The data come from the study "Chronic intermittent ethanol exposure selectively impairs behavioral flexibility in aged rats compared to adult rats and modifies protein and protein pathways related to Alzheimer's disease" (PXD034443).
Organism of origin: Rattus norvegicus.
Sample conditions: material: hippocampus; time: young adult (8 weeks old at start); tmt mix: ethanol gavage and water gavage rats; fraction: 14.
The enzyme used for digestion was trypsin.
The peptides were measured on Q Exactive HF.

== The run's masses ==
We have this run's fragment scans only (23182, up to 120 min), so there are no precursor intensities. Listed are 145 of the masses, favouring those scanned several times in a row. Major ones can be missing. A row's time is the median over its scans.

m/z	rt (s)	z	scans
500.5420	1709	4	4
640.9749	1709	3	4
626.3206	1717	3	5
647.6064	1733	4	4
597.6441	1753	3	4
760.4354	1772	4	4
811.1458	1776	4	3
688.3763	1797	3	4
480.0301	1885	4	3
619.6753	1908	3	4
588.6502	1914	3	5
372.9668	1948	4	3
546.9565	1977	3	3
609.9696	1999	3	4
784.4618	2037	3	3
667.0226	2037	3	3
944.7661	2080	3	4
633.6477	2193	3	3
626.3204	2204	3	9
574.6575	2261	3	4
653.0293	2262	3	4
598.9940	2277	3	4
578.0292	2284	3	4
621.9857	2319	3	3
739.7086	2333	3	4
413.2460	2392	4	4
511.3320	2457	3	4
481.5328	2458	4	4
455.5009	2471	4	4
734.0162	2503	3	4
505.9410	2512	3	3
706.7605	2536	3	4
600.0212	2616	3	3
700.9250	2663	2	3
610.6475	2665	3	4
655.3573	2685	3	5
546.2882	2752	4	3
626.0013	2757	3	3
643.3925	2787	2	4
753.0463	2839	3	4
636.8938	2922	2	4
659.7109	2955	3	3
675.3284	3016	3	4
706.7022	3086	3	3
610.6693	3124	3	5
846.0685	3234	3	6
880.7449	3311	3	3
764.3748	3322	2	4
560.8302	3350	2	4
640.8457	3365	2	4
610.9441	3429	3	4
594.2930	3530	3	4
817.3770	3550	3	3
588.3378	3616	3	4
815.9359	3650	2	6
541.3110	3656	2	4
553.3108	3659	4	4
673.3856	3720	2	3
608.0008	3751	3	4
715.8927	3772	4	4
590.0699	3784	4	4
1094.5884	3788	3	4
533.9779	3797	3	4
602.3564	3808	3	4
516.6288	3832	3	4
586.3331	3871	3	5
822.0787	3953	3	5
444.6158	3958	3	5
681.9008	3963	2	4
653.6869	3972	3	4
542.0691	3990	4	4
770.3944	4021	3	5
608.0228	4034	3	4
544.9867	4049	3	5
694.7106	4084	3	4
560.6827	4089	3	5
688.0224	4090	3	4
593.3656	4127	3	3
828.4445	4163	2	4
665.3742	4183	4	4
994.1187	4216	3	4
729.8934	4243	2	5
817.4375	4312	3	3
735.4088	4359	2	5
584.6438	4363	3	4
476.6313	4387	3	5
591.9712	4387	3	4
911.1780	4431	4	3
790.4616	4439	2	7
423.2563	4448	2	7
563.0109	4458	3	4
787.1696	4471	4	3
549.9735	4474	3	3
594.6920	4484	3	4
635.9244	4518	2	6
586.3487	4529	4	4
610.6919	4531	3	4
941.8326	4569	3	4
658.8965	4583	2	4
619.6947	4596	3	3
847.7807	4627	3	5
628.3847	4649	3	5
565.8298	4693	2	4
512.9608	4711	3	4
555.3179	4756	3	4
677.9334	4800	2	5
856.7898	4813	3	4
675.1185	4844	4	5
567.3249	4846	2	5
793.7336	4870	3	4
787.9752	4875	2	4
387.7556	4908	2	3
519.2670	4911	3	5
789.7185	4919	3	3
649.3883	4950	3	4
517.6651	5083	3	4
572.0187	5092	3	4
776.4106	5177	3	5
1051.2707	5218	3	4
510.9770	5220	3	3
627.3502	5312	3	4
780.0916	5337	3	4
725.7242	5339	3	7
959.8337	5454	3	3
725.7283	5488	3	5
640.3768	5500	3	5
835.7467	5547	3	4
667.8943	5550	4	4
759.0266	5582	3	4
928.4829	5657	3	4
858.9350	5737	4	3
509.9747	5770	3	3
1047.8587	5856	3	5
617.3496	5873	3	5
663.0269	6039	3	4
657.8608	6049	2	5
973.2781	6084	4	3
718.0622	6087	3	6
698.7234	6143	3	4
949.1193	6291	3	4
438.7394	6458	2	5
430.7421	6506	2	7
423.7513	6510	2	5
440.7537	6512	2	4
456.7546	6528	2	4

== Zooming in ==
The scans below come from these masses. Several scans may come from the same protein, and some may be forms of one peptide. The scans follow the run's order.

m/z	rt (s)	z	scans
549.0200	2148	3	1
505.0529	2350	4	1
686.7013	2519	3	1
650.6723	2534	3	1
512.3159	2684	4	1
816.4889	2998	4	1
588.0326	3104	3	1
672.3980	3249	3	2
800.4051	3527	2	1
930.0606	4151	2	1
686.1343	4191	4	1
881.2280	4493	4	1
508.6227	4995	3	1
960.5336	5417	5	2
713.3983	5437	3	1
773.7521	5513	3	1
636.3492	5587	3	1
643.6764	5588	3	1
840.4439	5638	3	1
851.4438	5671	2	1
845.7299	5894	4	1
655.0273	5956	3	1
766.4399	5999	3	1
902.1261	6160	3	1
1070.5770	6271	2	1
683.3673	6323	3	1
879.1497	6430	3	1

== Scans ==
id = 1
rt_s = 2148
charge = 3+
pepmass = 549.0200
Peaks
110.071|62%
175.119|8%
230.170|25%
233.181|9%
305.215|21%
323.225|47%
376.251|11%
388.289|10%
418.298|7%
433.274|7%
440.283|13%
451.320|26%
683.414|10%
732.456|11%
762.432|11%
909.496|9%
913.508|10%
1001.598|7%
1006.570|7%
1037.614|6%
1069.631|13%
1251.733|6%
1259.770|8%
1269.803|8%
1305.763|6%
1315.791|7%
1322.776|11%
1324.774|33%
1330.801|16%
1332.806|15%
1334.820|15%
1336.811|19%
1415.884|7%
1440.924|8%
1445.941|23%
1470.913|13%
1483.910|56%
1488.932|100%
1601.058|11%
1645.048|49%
Peptide matches:
- [+304.2071]-AISADK[+304.2071]K[+304.2071] | 0.25
- [+304.2071]-AIDASK[+304.2071]K[+304.2071] | 0.10
- [+304.2071]-ALSGEK[+304.2071]K[+304.2071] | 0.05
More than one sequence is compatible with the scan.
Annotated peaks for the first candidate: 305.22 is tag ion | 376.25 is b1 | 451.32 is y1 | 762.43 is b5 | 1269.80 is y6 | 1645.05 is precursor

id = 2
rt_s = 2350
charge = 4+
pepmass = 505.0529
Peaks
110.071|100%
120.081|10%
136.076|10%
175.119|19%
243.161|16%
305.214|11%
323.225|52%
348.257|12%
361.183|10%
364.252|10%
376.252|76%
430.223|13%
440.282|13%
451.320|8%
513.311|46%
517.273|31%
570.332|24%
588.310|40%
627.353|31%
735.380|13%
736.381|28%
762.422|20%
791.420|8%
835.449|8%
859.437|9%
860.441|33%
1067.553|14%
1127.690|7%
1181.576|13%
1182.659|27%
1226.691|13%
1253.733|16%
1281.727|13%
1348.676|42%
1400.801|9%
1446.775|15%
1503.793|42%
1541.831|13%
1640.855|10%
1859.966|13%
Peptide matches:
- [+304.2071]-FLTSHEDK[+304.2071]K[+304.2071] | 0.30
Annotated peaks: 110.07 is imm(H) | 120.08 is imm(F) | 305.21 is tag ion | 451.32 is y1 | 1127.69 is y4

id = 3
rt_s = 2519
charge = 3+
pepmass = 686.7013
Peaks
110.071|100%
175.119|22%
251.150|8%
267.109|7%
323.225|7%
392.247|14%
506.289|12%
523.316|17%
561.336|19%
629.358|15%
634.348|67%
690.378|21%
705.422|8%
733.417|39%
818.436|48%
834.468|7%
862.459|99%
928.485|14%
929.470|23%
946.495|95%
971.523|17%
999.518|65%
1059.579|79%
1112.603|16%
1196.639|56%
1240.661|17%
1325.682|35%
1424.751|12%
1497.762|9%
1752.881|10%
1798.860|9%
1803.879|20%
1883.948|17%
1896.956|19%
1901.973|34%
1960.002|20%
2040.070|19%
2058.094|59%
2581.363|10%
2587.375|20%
Peptide matches:
- [+304.2071]-SNQVEHLQQETATLR | 0.99
Annotated peaks: 110.07 is imm(H) | 175.12 is y1 | 251.15 is int HL | 267.11 is int EH | 392.25 is b1 | 506.29 is b2 | 561.34 is y5 | 634.35 is b3 | 690.38 is y6 | 705.42 is a4 | 733.42 is b4 | 818.44 is y7 | 834.47 is a5 | 862.46 is b5 | 928.49 is y8-H2O | 929.47 is y8-NH3 | 946.50 is y8 | 971.52 is a6 | 999.52 is b6 | 1059.58 is y9 | 1112.60 is b7 | 1196.64 is y10 | 1240.66 is b8 | 1325.68 is y11 | 1424.75 is y12 | 1497.76 is b10 | 1752.88 is b13-H2O | 2058.09 is precursor

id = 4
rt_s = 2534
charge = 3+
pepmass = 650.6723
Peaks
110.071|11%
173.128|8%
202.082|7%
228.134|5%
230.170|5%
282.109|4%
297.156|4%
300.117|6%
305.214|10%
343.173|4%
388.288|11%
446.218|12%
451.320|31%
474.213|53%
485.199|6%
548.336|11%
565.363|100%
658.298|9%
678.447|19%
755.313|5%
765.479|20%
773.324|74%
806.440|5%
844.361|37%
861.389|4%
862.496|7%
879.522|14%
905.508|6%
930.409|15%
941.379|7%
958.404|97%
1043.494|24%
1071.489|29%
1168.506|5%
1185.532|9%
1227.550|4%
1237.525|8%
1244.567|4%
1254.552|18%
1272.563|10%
Peptide matches:
- RDAMPSDANLNSINK[+304.2071] | 0.99
Annotated peaks: 202.08 is int NS | 228.13 is int NL | 282.11 is int PSD-H2O | 300.12 is int PSD | 305.21 is tag ion | 343.17 is b3 | 446.22 is a4 | 451.32 is y1 | 474.21 is b4 | 485.20 is int PSDAN | 548.34 is y2-NH3 | 565.36 is y2 | 658.30 is b6 | 678.45 is y3 | 755.31 is b7-H2O | 765.48 is y4 | 773.32 is b7 | 844.36 is b8 | 862.50 is y5-NH3 | 879.52 is y5 | 930.41 is a9 | 941.38 is b9-NH3 | 958.40 is b9 | 1043.49 is a10 | 1071.49 is b10 | 1168.51 is b11-NH3 | 1185.53 is b11 | 1244.57 is a12 | 1254.55 is b12-H2O | 1272.56 is b12

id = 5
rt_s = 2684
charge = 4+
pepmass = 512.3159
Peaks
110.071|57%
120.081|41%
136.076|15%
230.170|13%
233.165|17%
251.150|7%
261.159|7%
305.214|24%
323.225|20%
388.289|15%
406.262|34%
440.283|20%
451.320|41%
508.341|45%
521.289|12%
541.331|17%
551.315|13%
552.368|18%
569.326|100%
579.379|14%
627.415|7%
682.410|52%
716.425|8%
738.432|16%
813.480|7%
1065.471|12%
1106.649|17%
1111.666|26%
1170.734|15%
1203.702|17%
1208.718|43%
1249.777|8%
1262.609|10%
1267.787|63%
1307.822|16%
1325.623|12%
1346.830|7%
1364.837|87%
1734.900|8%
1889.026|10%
Peptide matches:
- [+304.2071]-TYIPPK[+304.2071]GETK[+304.2071] | 0.99
Annotated peaks: 136.08 is imm(Y) | 305.21 is tag ion | 406.26 is b1 | 451.32 is y1 | 541.33 is a2 | 551.32 is b2-H2O | 552.37 is y2 | 569.33 is b2 | 627.42 is int PPK[+304.2071] | 682.41 is b3 | 716.43 is int PK[+304.2071]GE | 738.43 is y4 | 813.48 is int PPK[+304.2071]GE | 1170.73 is y5 | 1249.78 is y6-H2O | 1267.79 is y6 | 1346.83 is y7-H2O | 1364.84 is y7

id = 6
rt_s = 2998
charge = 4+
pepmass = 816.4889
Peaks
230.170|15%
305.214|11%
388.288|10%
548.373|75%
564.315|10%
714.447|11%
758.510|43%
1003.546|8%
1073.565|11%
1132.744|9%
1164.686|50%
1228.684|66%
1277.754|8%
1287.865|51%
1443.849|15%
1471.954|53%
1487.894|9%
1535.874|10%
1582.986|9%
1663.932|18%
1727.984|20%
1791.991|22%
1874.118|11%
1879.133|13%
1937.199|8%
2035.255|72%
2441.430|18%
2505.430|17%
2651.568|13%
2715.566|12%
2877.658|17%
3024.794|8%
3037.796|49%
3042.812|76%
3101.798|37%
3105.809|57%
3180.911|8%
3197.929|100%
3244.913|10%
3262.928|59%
Peptide matches:
- [+304.2071]-SEGM[+15.9949]AK[+304.2071]PPLQQPSPK[+304.2071]PIPK[+304.2071] | 0.90
Annotated peaks: 305.21 is tag ion | 548.37 is y2 | 564.32 is int PPLQQ | 714.45 is int PSPK[+304.2071] | 758.51 is y4 | 1164.69 is b6-CH4SO | 1228.68 is b6 | 1287.87 is y6 | 1471.95 is y8 | 1535.87 is b9 | 1582.99 is y9-NH3 | 1663.93 is b10 | 1727.98 is b11-CH4SO | 1791.99 is b11 | 2035.26 is y13 | 2441.43 is b15-CH4SO | 2505.43 is b15 | 2651.57 is b17-CH4SO | 2715.57 is b17 | 3262.93 is precursor

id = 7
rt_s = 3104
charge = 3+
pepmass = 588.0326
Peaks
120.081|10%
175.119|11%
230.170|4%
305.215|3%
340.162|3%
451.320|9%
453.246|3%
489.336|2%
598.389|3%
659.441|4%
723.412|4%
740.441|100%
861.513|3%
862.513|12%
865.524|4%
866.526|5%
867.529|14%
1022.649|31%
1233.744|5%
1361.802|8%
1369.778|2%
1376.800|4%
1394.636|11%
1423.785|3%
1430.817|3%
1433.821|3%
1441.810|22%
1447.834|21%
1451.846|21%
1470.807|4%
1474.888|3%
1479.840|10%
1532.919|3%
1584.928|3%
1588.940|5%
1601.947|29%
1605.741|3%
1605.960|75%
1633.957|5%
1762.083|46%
Peptide matches:
- [+304.2071]-GLK[+304.2071]DPNQLIR | 0.99
Annotated peaks: 175.12 is y1 | 305.22 is tag ion | 340.16 is int PNQ | 453.25 is int PNQL | 723.41 is y6-NH3 | 740.44 is y6 | 1022.65 is b4 | 1233.74 is b6 | 1361.80 is b7 | 1474.89 is b8 | 1762.08 is precursor

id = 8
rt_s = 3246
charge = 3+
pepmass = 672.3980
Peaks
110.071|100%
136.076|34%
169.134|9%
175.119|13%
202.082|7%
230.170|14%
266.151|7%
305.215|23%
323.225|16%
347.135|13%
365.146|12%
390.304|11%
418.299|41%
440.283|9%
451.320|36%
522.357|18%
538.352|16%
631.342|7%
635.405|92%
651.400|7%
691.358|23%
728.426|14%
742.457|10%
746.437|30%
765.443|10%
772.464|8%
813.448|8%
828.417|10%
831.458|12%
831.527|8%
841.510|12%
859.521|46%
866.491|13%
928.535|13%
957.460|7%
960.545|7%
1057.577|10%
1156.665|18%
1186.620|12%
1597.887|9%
Peptide matches:
- [+304.2071]-LPSGSLPVSTHPSK[+304.2071] | 0.99
Annotated peaks: 110.07 is imm(H) | 305.22 is tag ion | 390.30 is a1 | 418.30 is b1 | 451.32 is y1 | 538.35 is y2 | 635.41 is y3 | 728.43 is b5-H2O | 746.44 is b5 | 772.46 is y4 | 831.53 is a6 | 841.51 is b6-H2O | 859.52 is b6 | 960.55 is y6 | 1156.67 is y8 | 1597.89 is y13

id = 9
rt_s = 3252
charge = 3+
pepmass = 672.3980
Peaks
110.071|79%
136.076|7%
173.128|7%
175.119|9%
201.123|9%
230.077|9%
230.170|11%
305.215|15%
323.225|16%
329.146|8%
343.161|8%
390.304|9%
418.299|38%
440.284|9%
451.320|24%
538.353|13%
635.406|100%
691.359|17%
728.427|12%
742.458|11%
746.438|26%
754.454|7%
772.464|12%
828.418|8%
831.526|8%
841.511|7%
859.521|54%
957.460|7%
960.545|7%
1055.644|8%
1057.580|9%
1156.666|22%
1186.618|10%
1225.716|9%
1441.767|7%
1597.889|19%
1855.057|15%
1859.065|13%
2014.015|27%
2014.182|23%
Same precursor as scan 8 and at about the same time. Recurring here: scan 8's b6, y1, y2, y3, y4, y6, y8 and y13.
Peptide matches:
- [+304.2071]-LPSGSLPVSTHPSK[+304.2071] | 0.99
Annotated peaks: 110.07 is imm(H) | 173.13 is int SL-CO | 201.12 is int SL | 305.22 is tag ion | 329.15 is int PSGS | 390.30 is a1 | 418.30 is b1 | 451.32 is y1 | 538.35 is y2 | 635.41 is y3 | 728.43 is b5-H2O | 746.44 is b5 | 754.45 is y4-H2O | 772.46 is y4 | 831.53 is a6 | 841.51 is b6-H2O | 859.52 is b6 | 960.55 is y6 | 1055.64 is b8 | 1156.67 is y8 | 1225.72 is b10-H2O | 1597.89 is y13

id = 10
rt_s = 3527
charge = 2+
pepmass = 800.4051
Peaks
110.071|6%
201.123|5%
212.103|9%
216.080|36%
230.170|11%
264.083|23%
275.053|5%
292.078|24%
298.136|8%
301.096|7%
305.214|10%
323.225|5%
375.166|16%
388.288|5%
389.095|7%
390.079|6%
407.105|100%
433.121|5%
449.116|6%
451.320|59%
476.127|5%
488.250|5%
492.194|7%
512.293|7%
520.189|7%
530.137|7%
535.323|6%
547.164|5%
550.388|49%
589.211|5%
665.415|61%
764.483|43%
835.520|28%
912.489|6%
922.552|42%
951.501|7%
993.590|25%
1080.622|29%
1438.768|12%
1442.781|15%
Peptide matches:
- C[+57.0215]MDLSASAVDVK[+304.2071] | 0.99
Annotated peaks: 201.12 is int LS | 264.08 is a2 | 292.08 is b2 | 305.21 is tag ion | 389.10 is b3-H2O | 407.11 is b3 | 451.32 is y1 | 492.19 is a4 | 520.19 is b4 | 550.39 is y2 | 589.21 is b5-H2O | 665.42 is y3 | 764.48 is y4 | 835.52 is y5 | 922.55 is y6 | 993.59 is y7 | 1080.62 is y8

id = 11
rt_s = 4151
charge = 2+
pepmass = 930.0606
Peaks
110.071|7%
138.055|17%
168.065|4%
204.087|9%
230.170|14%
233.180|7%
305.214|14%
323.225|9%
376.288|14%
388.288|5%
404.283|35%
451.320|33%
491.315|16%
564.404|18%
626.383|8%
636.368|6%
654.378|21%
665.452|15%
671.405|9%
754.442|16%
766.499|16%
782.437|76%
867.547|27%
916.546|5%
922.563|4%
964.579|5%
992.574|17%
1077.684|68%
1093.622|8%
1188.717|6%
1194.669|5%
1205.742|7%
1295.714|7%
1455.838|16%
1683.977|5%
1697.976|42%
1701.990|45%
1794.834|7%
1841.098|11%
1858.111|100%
Peptide matches:
- [+304.2071]-VSYQPITTTLK[+304.2071] | 0.99
Annotated peaks: 305.21 is tag ion | 376.29 is a1 | 404.28 is b1 | 451.32 is y1 | 491.32 is b2 | 564.40 is y2 | 626.38 is a3 | 636.37 is b3-H2O | 654.38 is b3 | 665.45 is y3 | 754.44 is a4 | 766.50 is y4 | 782.44 is b4 | 867.55 is y5 | 964.58 is a6 | 992.57 is b6 | 1077.68 is y7 | 1093.62 is b7 | 1188.72 is y8-NH3 | 1194.67 is b8 | 1205.74 is y8 | 1295.71 is b9 | 1455.84 is y10

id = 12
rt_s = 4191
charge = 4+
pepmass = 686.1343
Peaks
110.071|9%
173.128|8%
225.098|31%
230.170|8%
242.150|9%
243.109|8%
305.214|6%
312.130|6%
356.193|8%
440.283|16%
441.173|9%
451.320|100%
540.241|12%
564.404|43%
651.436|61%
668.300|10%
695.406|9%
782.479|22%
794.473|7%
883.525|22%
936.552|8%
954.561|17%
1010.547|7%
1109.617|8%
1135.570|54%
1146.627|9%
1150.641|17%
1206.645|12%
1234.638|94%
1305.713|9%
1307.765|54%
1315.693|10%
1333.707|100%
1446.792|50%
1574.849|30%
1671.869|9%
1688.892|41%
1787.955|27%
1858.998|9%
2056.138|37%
Peptide matches:
- [+304.2071]-SHSEVQYVVLQNVATMSIK[+304.2071] | 0.99
Annotated peaks: 110.07 is imm(H) | 225.10 is int HS | 242.15 is int LQ | 243.11 is int QN | 305.21 is tag ion | 356.19 is int LQN | 451.32 is y1 | 564.40 is y2 | 651.44 is y3 | 782.48 is y4 | 883.53 is y5 | 936.55 is y6-H2O | 954.56 is y6 | 1135.57 is b7 | 1150.64 is y8-NH3 | 1206.65 is a8 | 1234.64 is b8 | 1305.71 is a9 | 1315.69 is b9-H2O | 1333.71 is b9 | 1446.79 is b10 | 1574.85 is b11 | 1671.87 is b12-NH3 | 1688.89 is b12 | 1787.96 is b13 | 1859.00 is b14

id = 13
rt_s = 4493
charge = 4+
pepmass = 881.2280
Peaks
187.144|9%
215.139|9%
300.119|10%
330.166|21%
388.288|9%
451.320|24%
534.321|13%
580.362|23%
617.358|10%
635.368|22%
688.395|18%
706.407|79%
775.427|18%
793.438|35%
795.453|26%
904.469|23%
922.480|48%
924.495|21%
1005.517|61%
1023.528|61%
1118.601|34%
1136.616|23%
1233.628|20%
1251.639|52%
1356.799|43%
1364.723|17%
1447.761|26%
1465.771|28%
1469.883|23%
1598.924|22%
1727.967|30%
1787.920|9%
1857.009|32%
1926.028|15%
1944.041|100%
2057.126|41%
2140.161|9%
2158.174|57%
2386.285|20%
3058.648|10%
Peptide matches:
- [+304.2071]-TQTASETLDITISEEEIK[+304.2071]ESQEK[+304.2071] | 0.99
Annotated peaks: 187.14 is int TL-CO | 215.14 is int TL | 330.17 is int TLD | 451.32 is y1 | 534.32 is b2 | 580.36 is y2 | 617.36 is b3-H2O | 635.37 is b3 | 688.40 is b4-H2O | 706.41 is b4 | 775.43 is b5-H2O | 793.44 is b5 | 795.45 is y4 | 904.47 is b6-H2O | 922.48 is b6 | 924.50 is y5 | 1005.52 is b7-H2O | 1023.53 is b7 | 1118.60 is b8-H2O | 1136.62 is b8 | 1233.63 is b9-H2O | 1251.64 is b9 | 1356.80 is y6 | 1364.72 is b10 | 1447.76 is b11-H2O | 1465.77 is b11 | 1469.88 is y7 | 1598.92 is y8 | 1727.97 is y9 | 1857.01 is y10 | 1926.03 is y11-H2O | 1944.04 is y11 | 2057.13 is y12 | 2140.16 is y13-H2O | 2158.17 is y13 | 2386.29 is y15

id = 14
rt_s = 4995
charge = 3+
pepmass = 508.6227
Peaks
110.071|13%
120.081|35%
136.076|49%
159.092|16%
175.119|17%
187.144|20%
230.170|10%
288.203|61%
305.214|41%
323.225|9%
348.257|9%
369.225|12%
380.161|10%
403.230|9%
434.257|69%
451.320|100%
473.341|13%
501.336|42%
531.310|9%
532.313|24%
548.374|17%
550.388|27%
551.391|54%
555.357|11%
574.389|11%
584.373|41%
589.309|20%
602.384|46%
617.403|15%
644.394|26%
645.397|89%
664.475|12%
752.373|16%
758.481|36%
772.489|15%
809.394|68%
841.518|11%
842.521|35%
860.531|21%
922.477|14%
Peptide matches:
- [+304.2071]-PVTLGYWDIR | 0.99
Annotated peaks: 136.08 is imm(Y) | 159.09 is imm(W) | 175.12 is y1 | 288.20 is y2 | 305.21 is tag ion | 403.23 is y3 | 473.34 is a2 | 501.34 is b2 | 574.39 is a3 | 584.37 is b3-H2O | 589.31 is y4 | 602.38 is b3 | 752.37 is y5 | 772.49 is b5 | 809.39 is y6 | 922.48 is y7

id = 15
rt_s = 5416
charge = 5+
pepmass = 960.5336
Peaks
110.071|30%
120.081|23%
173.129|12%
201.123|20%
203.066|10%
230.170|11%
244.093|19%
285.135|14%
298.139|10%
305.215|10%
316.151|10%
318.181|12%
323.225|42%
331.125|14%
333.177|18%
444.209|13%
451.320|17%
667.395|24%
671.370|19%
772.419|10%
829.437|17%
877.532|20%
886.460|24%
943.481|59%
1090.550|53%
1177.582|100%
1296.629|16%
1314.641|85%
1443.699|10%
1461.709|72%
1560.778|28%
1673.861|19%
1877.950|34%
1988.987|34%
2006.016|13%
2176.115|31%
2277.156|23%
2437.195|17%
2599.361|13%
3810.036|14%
Peptide matches:
- [+304.2071]-IVLSFSGMAPSVVESVGTK[+304.2071]PERPQADTISTDLPISEK[+304.2071] | 0.60
Annotated peaks: 120.08 is imm(F) | 305.22 is tag ion | 451.32 is y1 | 667.40 is y3 | 877.53 is y5

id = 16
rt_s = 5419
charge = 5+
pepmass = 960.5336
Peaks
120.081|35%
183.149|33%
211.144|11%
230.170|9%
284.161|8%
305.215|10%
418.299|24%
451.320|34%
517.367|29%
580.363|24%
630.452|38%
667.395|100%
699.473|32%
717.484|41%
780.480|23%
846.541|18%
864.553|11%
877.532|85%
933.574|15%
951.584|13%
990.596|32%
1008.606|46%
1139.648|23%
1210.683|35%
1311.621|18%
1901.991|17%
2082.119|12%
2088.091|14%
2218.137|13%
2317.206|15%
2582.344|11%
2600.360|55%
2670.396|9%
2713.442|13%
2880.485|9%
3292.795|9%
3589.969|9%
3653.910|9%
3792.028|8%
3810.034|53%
Peptide matches:
- [+304.2071]-IVLSFSGMAPSVVESVGTK[+304.2071]PERPQADTISTDLPISEK[+304.2071] | 0.90
Annotated peaks: 120.08 is imm(F) | 183.15 is int LP-CO | 211.14 is int LP | 284.16 is int PSV | 305.22 is tag ion | 418.30 is b1 | 451.32 is y1 | 517.37 is b2 | 580.36 is y2 | 630.45 is b3 | 667.40 is y3 | 699.47 is b4-H2O | 717.48 is b4 | 780.48 is y4 | 846.54 is b5-H2O | 864.55 is b5 | 877.53 is y5 | 933.57 is b6-H2O | 951.58 is b6 | 1008.61 is b7 | 1139.65 is b8 | 1210.68 is b9 | 1901.99 is y15-NH3 | 3792.03 is b31-NH3

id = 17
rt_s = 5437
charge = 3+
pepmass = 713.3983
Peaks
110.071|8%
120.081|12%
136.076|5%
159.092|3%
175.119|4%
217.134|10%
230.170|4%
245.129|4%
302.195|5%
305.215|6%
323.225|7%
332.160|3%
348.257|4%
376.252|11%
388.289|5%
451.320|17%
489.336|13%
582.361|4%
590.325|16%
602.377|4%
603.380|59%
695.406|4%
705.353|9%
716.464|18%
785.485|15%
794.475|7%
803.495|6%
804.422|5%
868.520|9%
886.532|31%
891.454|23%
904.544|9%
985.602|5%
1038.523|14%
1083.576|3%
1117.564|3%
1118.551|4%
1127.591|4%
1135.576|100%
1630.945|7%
Peptide matches:
- [+304.2071]-AINLSTVPFSVDLQSSR | 0.99
Annotated peaks: 120.08 is imm(F) | 175.12 is y1 | 217.13 is int PF-CO | 245.13 is int PF | 305.22 is tag ion | 332.16 is y3-NH3 | 348.26 is a1 | 376.25 is b1 | 489.34 is b2 | 590.33 is y5 | 603.38 is b3 | 705.35 is y6 | 716.46 is b4 | 785.49 is b5-H2O | 803.50 is b5 | 804.42 is y7 | 886.53 is b6-H2O | 891.45 is y8 | 904.54 is b6 | 985.60 is b7-H2O | 1038.52 is y9 | 1117.56 is y10-H2O | 1118.55 is y10-NH3 | 1135.58 is y10

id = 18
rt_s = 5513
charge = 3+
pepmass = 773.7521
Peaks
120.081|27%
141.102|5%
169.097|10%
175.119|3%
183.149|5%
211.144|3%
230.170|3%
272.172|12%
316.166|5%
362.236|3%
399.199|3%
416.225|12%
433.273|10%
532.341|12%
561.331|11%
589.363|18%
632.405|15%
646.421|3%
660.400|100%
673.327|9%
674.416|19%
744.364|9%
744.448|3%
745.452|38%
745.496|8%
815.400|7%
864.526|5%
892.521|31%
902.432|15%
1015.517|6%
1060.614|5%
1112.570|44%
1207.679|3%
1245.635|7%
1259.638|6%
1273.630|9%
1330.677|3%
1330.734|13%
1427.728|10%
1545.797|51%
Peptide matches:
- [+304.2071]-AGAGLAFPAFPLSAAGAEPGSR | 0.99
Annotated peaks: 120.08 is imm(F) | 141.10 is int PA-CO | 169.10 is int PA | 175.12 is y1 | 183.15 is int PL-CO | 211.14 is int PL | 316.17 is int AFP | 399.20 is y4-NH3 | 416.23 is y4 | 433.27 is b2 | 561.33 is b4 | 646.42 is a5 | 673.33 is y7 | 674.42 is b5 | 744.36 is y8 | 745.45 is b6 | 815.40 is y9 | 864.53 is a7 | 892.52 is b7 | 902.43 is y10 | 1015.52 is y11 | 1060.61 is b9 | 1112.57 is y12 | 1207.68 is b10 | 1259.64 is y13 | 1330.68 is y14 | 1427.73 is y15

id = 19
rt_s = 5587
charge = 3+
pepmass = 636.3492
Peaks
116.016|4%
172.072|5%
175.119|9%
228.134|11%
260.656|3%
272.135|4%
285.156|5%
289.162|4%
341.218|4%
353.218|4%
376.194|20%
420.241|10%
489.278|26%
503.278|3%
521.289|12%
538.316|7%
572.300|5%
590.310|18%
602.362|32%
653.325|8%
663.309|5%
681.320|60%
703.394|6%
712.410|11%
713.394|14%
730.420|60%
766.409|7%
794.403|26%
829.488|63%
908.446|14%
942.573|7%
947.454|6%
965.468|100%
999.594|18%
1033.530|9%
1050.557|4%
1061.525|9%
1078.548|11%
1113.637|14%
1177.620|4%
Peptide matches:
- [+304.2071]-DTC[+57.0215]LNGLVQLLSNR | 0.99
Annotated peaks: 172.07 is int NG | 175.12 is y1 | 228.13 is int LN | 272.14 is y2-NH3 | 285.16 is int LNG | 289.16 is y2 | 341.22 is int LVQ | 376.19 is y3 | 420.24 is b1 | 489.28 is y4 | 503.28 is b2-H2O | 521.29 is b2 | 602.36 is y5 | 653.33 is a3 | 663.31 is b3-H2O | 681.32 is b3 | 712.41 is y6-H2O | 713.39 is y6-NH3 | 730.42 is y6 | 766.41 is a4 | 794.40 is b4 | 829.49 is y7 | 908.45 is b5 | 942.57 is y8 | 947.45 is b6-H2O | 965.47 is b6 | 999.59 is y9 | 1050.56 is a7 | 1061.53 is b7-NH3 | 1078.55 is b7 | 1113.64 is y10 | 1177.62 is b8

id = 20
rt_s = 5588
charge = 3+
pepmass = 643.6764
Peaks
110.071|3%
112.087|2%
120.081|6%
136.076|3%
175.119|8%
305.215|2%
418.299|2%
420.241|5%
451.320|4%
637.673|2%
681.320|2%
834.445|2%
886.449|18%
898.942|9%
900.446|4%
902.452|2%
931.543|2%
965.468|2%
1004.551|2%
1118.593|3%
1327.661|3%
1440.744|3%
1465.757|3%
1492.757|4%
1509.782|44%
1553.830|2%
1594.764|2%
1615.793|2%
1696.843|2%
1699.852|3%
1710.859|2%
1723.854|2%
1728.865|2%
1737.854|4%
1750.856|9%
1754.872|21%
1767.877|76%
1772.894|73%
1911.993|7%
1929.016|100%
Peptide matches: unassigned

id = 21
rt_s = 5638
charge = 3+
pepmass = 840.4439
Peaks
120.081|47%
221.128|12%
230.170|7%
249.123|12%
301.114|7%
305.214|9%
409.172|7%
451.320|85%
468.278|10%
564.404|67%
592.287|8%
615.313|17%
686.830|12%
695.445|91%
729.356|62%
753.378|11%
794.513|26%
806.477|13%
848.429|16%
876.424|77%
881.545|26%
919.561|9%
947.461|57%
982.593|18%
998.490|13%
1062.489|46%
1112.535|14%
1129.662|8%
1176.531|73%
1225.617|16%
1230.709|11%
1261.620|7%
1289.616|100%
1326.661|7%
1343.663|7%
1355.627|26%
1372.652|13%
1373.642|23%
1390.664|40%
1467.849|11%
Peptide matches:
- [+304.2071]-YM[+15.9949]GGFADNITFTSVMLK[+304.2071] | 0.99
Annotated peaks: 120.08 is imm(F) | 221.13 is int TF-CO | 249.12 is int TF | 301.11 is int ADN | 305.21 is tag ion | 451.32 is y1 | 468.28 is b1 | 564.40 is y2 | 615.31 is b2 | 695.45 is y3 | 729.36 is b4 | 794.51 is y4 | 848.43 is a5 | 876.42 is b5 | 881.55 is y5 | 947.46 is b6 | 982.59 is y6 | 998.49 is b7-CH4SO | 1062.49 is b7 | 1112.54 is b8-CH4SO | 1129.66 is y7 | 1176.53 is b8 | 1225.62 is b9-CH4SO | 1230.71 is y8 | 1261.62 is a9 | 1289.62 is b9 | 1326.66 is b10-CH4SO | 1372.65 is b10-H2O | 1373.64 is b10-NH3 | 1390.66 is b10

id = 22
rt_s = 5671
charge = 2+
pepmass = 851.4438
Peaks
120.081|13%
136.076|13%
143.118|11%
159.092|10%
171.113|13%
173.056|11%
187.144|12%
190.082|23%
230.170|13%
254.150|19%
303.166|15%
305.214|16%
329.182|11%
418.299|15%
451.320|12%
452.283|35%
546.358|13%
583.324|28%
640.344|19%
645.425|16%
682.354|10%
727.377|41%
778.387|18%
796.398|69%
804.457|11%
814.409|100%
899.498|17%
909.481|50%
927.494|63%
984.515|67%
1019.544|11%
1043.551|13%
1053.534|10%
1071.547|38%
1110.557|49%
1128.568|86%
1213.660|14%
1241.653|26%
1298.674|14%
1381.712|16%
Peptide matches:
- [+304.2071]-FMGSSLGSGLGTLGN | 0.99
Annotated peaks: 120.08 is imm(F) | 143.12 is int LG-CO | 171.11 is int LG | 173.06 is y2-NH3 | 190.08 is y2 | 303.17 is y3 | 305.21 is tag ion | 329.18 is int GLGT | 452.28 is b1 | 583.32 is b2 | 640.34 is b3 | 727.38 is b4 | 796.40 is b5-H2O | 814.41 is b5 | 899.50 is a6 | 909.48 is b6-H2O | 927.49 is b6 | 984.52 is b7 | 1043.55 is a8 | 1053.53 is b8-H2O | 1071.55 is b8 | 1110.56 is b9-H2O | 1128.57 is b9 | 1213.66 is a10 | 1241.65 is b10 | 1298.67 is b11 | 1381.71 is b12-H2O

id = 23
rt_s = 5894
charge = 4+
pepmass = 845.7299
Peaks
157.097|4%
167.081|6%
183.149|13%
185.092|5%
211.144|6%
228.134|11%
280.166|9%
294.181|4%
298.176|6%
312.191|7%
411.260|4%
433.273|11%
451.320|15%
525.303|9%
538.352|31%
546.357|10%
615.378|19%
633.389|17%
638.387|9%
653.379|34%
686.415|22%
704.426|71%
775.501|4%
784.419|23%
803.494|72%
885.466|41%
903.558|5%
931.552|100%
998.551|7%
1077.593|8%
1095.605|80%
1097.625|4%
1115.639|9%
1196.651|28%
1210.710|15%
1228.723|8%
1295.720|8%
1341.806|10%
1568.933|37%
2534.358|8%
Peptide matches:
- [+304.2071]-QISAVQPSIINLSAASSLVTPITMDSK[+304.2071] | 0.99
Annotated peaks: 157.10 is int PS-CO | 167.08 is int PS-H2O | 183.15 is int PI-CO | 185.09 is int PS | 211.14 is int PI | 228.13 is int VQ | 280.17 is int PSI-H2O | 294.18 is int TPI-H2O | 298.18 is int PSI | 312.19 is int TPI | 411.26 is int PSII | 433.27 is b1 | 451.32 is y1 | 525.30 is int PSIIN | 538.35 is y2 | 546.36 is b2 | 615.38 is b3-H2O | 633.39 is b3 | 638.39 is int PSIINL | 653.38 is y3 | 686.42 is b4-H2O | 704.43 is b4 | 775.50 is a5 | 784.42 is y4 | 803.49 is b5 | 885.47 is y5 | 903.56 is a6 | 931.55 is b6 | 998.55 is y6 | 1077.59 is y7-H2O | 1095.61 is y7 | 1097.63 is b8-H2O | 1115.64 is b8 | 1196.65 is y8 | 1210.71 is b9-H2O | 1228.72 is b9 | 1295.72 is y9 | 1341.81 is b10 | 1568.93 is b12

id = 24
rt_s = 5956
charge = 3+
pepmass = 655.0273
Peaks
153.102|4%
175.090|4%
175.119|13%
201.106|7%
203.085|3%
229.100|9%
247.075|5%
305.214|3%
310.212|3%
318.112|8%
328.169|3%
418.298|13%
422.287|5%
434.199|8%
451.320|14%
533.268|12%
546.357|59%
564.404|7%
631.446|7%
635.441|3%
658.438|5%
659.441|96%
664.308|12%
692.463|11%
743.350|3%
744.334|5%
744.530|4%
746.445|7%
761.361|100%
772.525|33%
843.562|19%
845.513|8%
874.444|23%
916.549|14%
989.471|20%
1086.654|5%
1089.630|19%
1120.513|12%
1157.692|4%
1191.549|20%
Peptide matches:
- [+304.2071]-LQLIAMDLPMVSGDR | 0.99
Annotated peaks: 175.09 is int AM-CO | 175.12 is y1 | 201.11 is int PM-CO | 203.09 is int AM | 229.10 is int PM | 247.08 is int MD | 305.21 is tag ion | 318.11 is int AMD | 328.17 is int PMV | 418.30 is b1 | 434.20 is y4 | 533.27 is y5 | 546.36 is b2 | 631.45 is a3 | 659.44 is b3 | 664.31 is y6 | 743.35 is y7-H2O | 744.33 is y7-NH3 | 744.53 is a4 | 761.36 is y7 | 772.53 is b4 | 843.56 is b5 | 874.44 is y8 | 989.47 is y9 | 1089.63 is b7 | 1120.51 is y10 | 1191.55 is y11

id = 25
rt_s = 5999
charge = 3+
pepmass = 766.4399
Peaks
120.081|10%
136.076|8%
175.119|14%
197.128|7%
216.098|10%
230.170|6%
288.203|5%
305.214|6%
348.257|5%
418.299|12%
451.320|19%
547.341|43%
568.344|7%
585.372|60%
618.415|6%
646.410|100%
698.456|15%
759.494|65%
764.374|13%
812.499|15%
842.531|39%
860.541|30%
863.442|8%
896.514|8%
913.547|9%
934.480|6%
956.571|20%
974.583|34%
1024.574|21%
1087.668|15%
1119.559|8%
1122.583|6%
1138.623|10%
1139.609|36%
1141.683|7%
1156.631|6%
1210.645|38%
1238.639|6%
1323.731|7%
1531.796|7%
Peptide matches:
- [+304.2071]-LEVLTNLAN[-17.0265]ETNIPTVLR | 0.70
Annotated peaks: 175.12 is y1 | 216.10 is int TN | 288.20 is y2 | 305.21 is tag ion | 418.30 is b1 | 547.34 is b2 | 568.34 is y5-NH3 | 585.37 is y5 | 618.42 is a3 | 646.41 is b3 | 698.46 is y6 | 759.49 is b4 | 812.50 is y7 | 842.53 is b5-H2O | 860.54 is b5 | 896.51 is y8-NH3 | 913.55 is y8 | 956.57 is b6-H2O | 974.58 is b6 | 1024.57 is y9-H2O | 1087.67 is b7 | 1122.58 is y10-NH3 | 1139.61 is y10 | 1141.68 is b8-NH3 | 1210.65 is y11 | 1323.73 is y12

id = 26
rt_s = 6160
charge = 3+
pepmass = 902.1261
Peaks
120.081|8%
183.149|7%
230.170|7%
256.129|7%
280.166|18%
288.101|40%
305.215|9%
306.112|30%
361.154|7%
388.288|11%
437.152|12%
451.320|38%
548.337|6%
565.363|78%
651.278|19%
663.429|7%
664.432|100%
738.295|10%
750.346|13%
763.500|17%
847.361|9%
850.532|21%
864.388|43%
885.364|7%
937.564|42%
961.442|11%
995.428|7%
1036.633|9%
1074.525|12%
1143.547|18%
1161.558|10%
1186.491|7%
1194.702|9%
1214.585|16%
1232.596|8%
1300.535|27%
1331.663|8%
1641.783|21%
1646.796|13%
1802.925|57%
Peptide matches:
- SSMMPGFFSDVNPLSAVSSVVNK[+304.2071] | 0.99
Annotated peaks: 120.08 is imm(F) | 288.10 is b3-H2O | 305.22 is tag ion | 306.11 is b3 | 437.15 is b4 | 451.32 is y1 | 548.34 is y2-NH3 | 565.36 is y2 | 651.28 is int PGFFSD | 664.43 is y3 | 738.30 is b7 | 763.50 is y4 | 850.53 is y5 | 885.36 is b8 | 937.56 is y6 | 1036.63 is y7 | 1186.49 is b11 | 1194.70 is y9 | 1300.54 is b12

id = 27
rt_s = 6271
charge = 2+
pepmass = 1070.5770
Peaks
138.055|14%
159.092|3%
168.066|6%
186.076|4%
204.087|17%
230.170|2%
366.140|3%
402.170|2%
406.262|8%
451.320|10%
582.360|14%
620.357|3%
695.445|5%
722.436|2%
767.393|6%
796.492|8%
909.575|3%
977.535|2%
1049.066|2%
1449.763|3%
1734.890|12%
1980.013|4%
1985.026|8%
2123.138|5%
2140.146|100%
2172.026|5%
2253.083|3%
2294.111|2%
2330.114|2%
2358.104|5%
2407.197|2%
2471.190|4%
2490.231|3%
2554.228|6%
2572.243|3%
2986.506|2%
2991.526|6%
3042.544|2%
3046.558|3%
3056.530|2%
Peptide matches:
- [+304.2071]-TPTSPLEELTSLFTSGR | 0.60
Annotated peaks: 406.26 is b1 | 767.39 is y7 | 1449.76 is y13 | 1734.89 is y16 | 2140.15 is precursor

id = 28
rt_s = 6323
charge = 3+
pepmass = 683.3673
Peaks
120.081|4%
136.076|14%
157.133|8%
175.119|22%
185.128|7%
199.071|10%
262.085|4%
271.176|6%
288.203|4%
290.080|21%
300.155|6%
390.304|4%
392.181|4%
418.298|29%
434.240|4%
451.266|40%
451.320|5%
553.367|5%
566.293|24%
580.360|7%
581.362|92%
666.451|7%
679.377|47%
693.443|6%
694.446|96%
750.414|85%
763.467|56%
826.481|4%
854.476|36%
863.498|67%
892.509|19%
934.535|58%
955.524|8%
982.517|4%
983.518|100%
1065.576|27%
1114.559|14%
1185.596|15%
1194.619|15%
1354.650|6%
Peptide matches:
- [+304.2071]-LYIC[+57.0215]EMALALDYLR | 0.99
Annotated peaks: 136.08 is imm(Y) | 157.13 is int AL-CO | 175.12 is y1 | 185.13 is int AL | 262.09 is int C[+57.0215]E-CO | 271.18 is y2-NH3 | 288.20 is y2 | 290.08 is int C[+57.0215]E | 300.16 is int ALD | 390.30 is a1 | 392.18 is int LDY | 418.30 is b1 | 434.24 is y3-NH3 | 451.27 is y3 | 553.37 is a2 | 566.29 is y4 | 581.36 is b2 | 666.45 is a3 | 679.38 is y5 | 694.45 is b3 | 750.41 is y6 | 826.48 is a4 | 854.48 is b4 | 863.50 is y7 | 934.54 is y8 | 955.52 is a5 | 983.52 is b5 | 1065.58 is y9 | 1114.56 is b6 | 1185.60 is b7 | 1194.62 is y10 | 1354.65 is y11

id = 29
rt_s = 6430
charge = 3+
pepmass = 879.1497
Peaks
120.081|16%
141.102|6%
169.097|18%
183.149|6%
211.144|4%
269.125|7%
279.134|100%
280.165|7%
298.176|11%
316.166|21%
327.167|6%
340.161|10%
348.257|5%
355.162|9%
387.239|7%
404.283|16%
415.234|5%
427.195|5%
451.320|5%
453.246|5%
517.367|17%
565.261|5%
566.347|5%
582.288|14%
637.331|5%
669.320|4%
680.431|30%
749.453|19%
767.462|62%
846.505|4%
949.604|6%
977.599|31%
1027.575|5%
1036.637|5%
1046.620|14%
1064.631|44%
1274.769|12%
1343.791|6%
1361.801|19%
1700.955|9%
Peptide matches:
- [+304.2071]-VLYSPISPLSPGNALEPAFVPY | 0.90
Annotated peaks: 120.08 is imm(F) | 141.10 is int PA-CO | 169.10 is int PA | 183.15 is int PI-CO | 211.14 is int PI | 269.13 is int PGN | 279.13 is y2 | 280.17 is int SPI-H2O | 298.18 is int SPI | 316.17 is int PAF | 340.16 is int PGNA | 404.28 is b1 | 415.23 is int PAFV | 453.25 is int PGNAL | 517.37 is b2 | 582.29 is int PGNALE | 680.43 is b3 | 749.45 is b4-H2O | 767.46 is b4 | 846.51 is b5-H2O | 949.60 is a6 | 977.60 is b6 | 1036.64 is a7 | 1046.62 is b7-H2O | 1064.63 is b7 | 1274.77 is b9 | 1343.79 is b10-H2O | 1361.80 is b10 | 1700.96 is b14

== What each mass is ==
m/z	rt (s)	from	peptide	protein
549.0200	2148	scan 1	[+304.2071]-AISADK[+304.2071]K[+304.2071] (only a guess)	Pclo, if the peptide is right
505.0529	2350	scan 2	[+304.2071]-FLTSHEDK[+304.2071]K[+304.2071] (only a guess)	Ndufb3, if the peptide is right
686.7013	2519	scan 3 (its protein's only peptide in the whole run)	[+304.2071]-SNQVEHLQQETATLR	Golga3 (rests on one peptide)
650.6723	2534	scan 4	RDAMPSDANLNSINK[+304.2071]	Ppp3ca
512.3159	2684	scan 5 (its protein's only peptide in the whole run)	[+304.2071]-TYIPPK[+304.2071]GETK[+304.2071]	Hmgb1 (rests on one peptide)
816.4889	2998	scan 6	[+304.2071]-SEGM[+15.9949]AK[+304.2071]PPLQQPSPK[+304.2071]PIPK[+304.2071]	Pclo
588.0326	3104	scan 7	[+304.2071]-GLK[+304.2071]DPNQLIR	Ap3b2
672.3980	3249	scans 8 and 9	[+304.2071]-LPSGSLPVSTHPSK[+304.2071]	Pclo
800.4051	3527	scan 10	C[+57.0215]MDLSASAVDVK[+304.2071]	a variant or close relative of Pclo
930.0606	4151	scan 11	[+304.2071]-VSYQPITTTLK[+304.2071]	Scn1a
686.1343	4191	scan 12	[+304.2071]-SHSEVQYVVLQNVATMSIK[+304.2071]	Ap3b2
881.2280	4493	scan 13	[+304.2071]-TQTASETLDITISEEEIK[+304.2071]ESQEK[+304.2071]	Pclo
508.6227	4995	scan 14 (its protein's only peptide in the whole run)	[+304.2071]-PVTLGYWDIR	Gstm6 (rests on one peptide)
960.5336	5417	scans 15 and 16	[+304.2071]-IVLSFSGMAPSVVESVGTK[+304.2071]PERPQADTISTDLPISEK[+304.2071]	Pclo
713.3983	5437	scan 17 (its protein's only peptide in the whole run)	[+304.2071]-AINLSTVPFSVDLQSSR	Ric1 (rests on one peptide)
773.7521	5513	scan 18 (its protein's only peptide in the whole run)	[+304.2071]-AGAGLAFPAFPLSAAGAEPGSR	Crppa (rests on one peptide)
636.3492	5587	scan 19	[+304.2071]-DTC[+57.0215]LNGLVQLLSNR	Ap3b2
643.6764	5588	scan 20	unknown	-
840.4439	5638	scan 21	[+304.2071]-YM[+15.9949]GGFADNITFTSVMLK[+304.2071]	Ndufb3
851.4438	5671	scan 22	[+304.2071]-FMGSSLGSGLGTLGN	Pclo
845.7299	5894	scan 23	[+304.2071]-QISAVQPSIINLSAASSLVTPITMDSK[+304.2071]	a variant or close relative of Pclo
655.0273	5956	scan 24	[+304.2071]-LQLIAMDLPMVSGDR	Scn1a
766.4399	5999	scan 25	[+304.2071]-LEVLTNLAN[-17.0265]ETNIPTVLR (uncertain)	Ap3b2, if the peptide is right
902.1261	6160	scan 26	SSMMPGFFSDVNPLSAVSSVVNK[+304.2071]	Pclo
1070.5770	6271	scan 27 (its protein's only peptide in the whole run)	[+304.2071]-TPTSPLEELTSLFTSGR (uncertain)	Nyap2, if the peptide is right (rests on one peptide)
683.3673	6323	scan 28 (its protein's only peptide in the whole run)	[+304.2071]-LYIC[+57.0215]EMALALDYLR	Stk32c (rests on one peptide)
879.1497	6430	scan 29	[+304.2071]-VLYSPISPLSPGNALEPAFVPY	Pclo

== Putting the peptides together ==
- Scans 6, 8, 9, 10, 13, 16, 22, 23, 26 and 29: 9 peptides of Protein piccolo (Pclo, Q9JKS6) or of its close relatives. Scans 1 and 15 may belong here too.
- Scans 7, 12 and 19: 3 peptides of AP-3 complex subunit beta (Ap3b2, A0ABK0LE23). These scans cover residues 161-170, 393-411 and 488-501 of its 1125 residues. Scan 25 may belong here too.
- Scans 11 and 24: 2 peptides of Sodium channel protein type 1 subunit alpha (Scn1a, P04774). These scans cover residues 1847-1861 and 1901-1911 of its 2009 residues.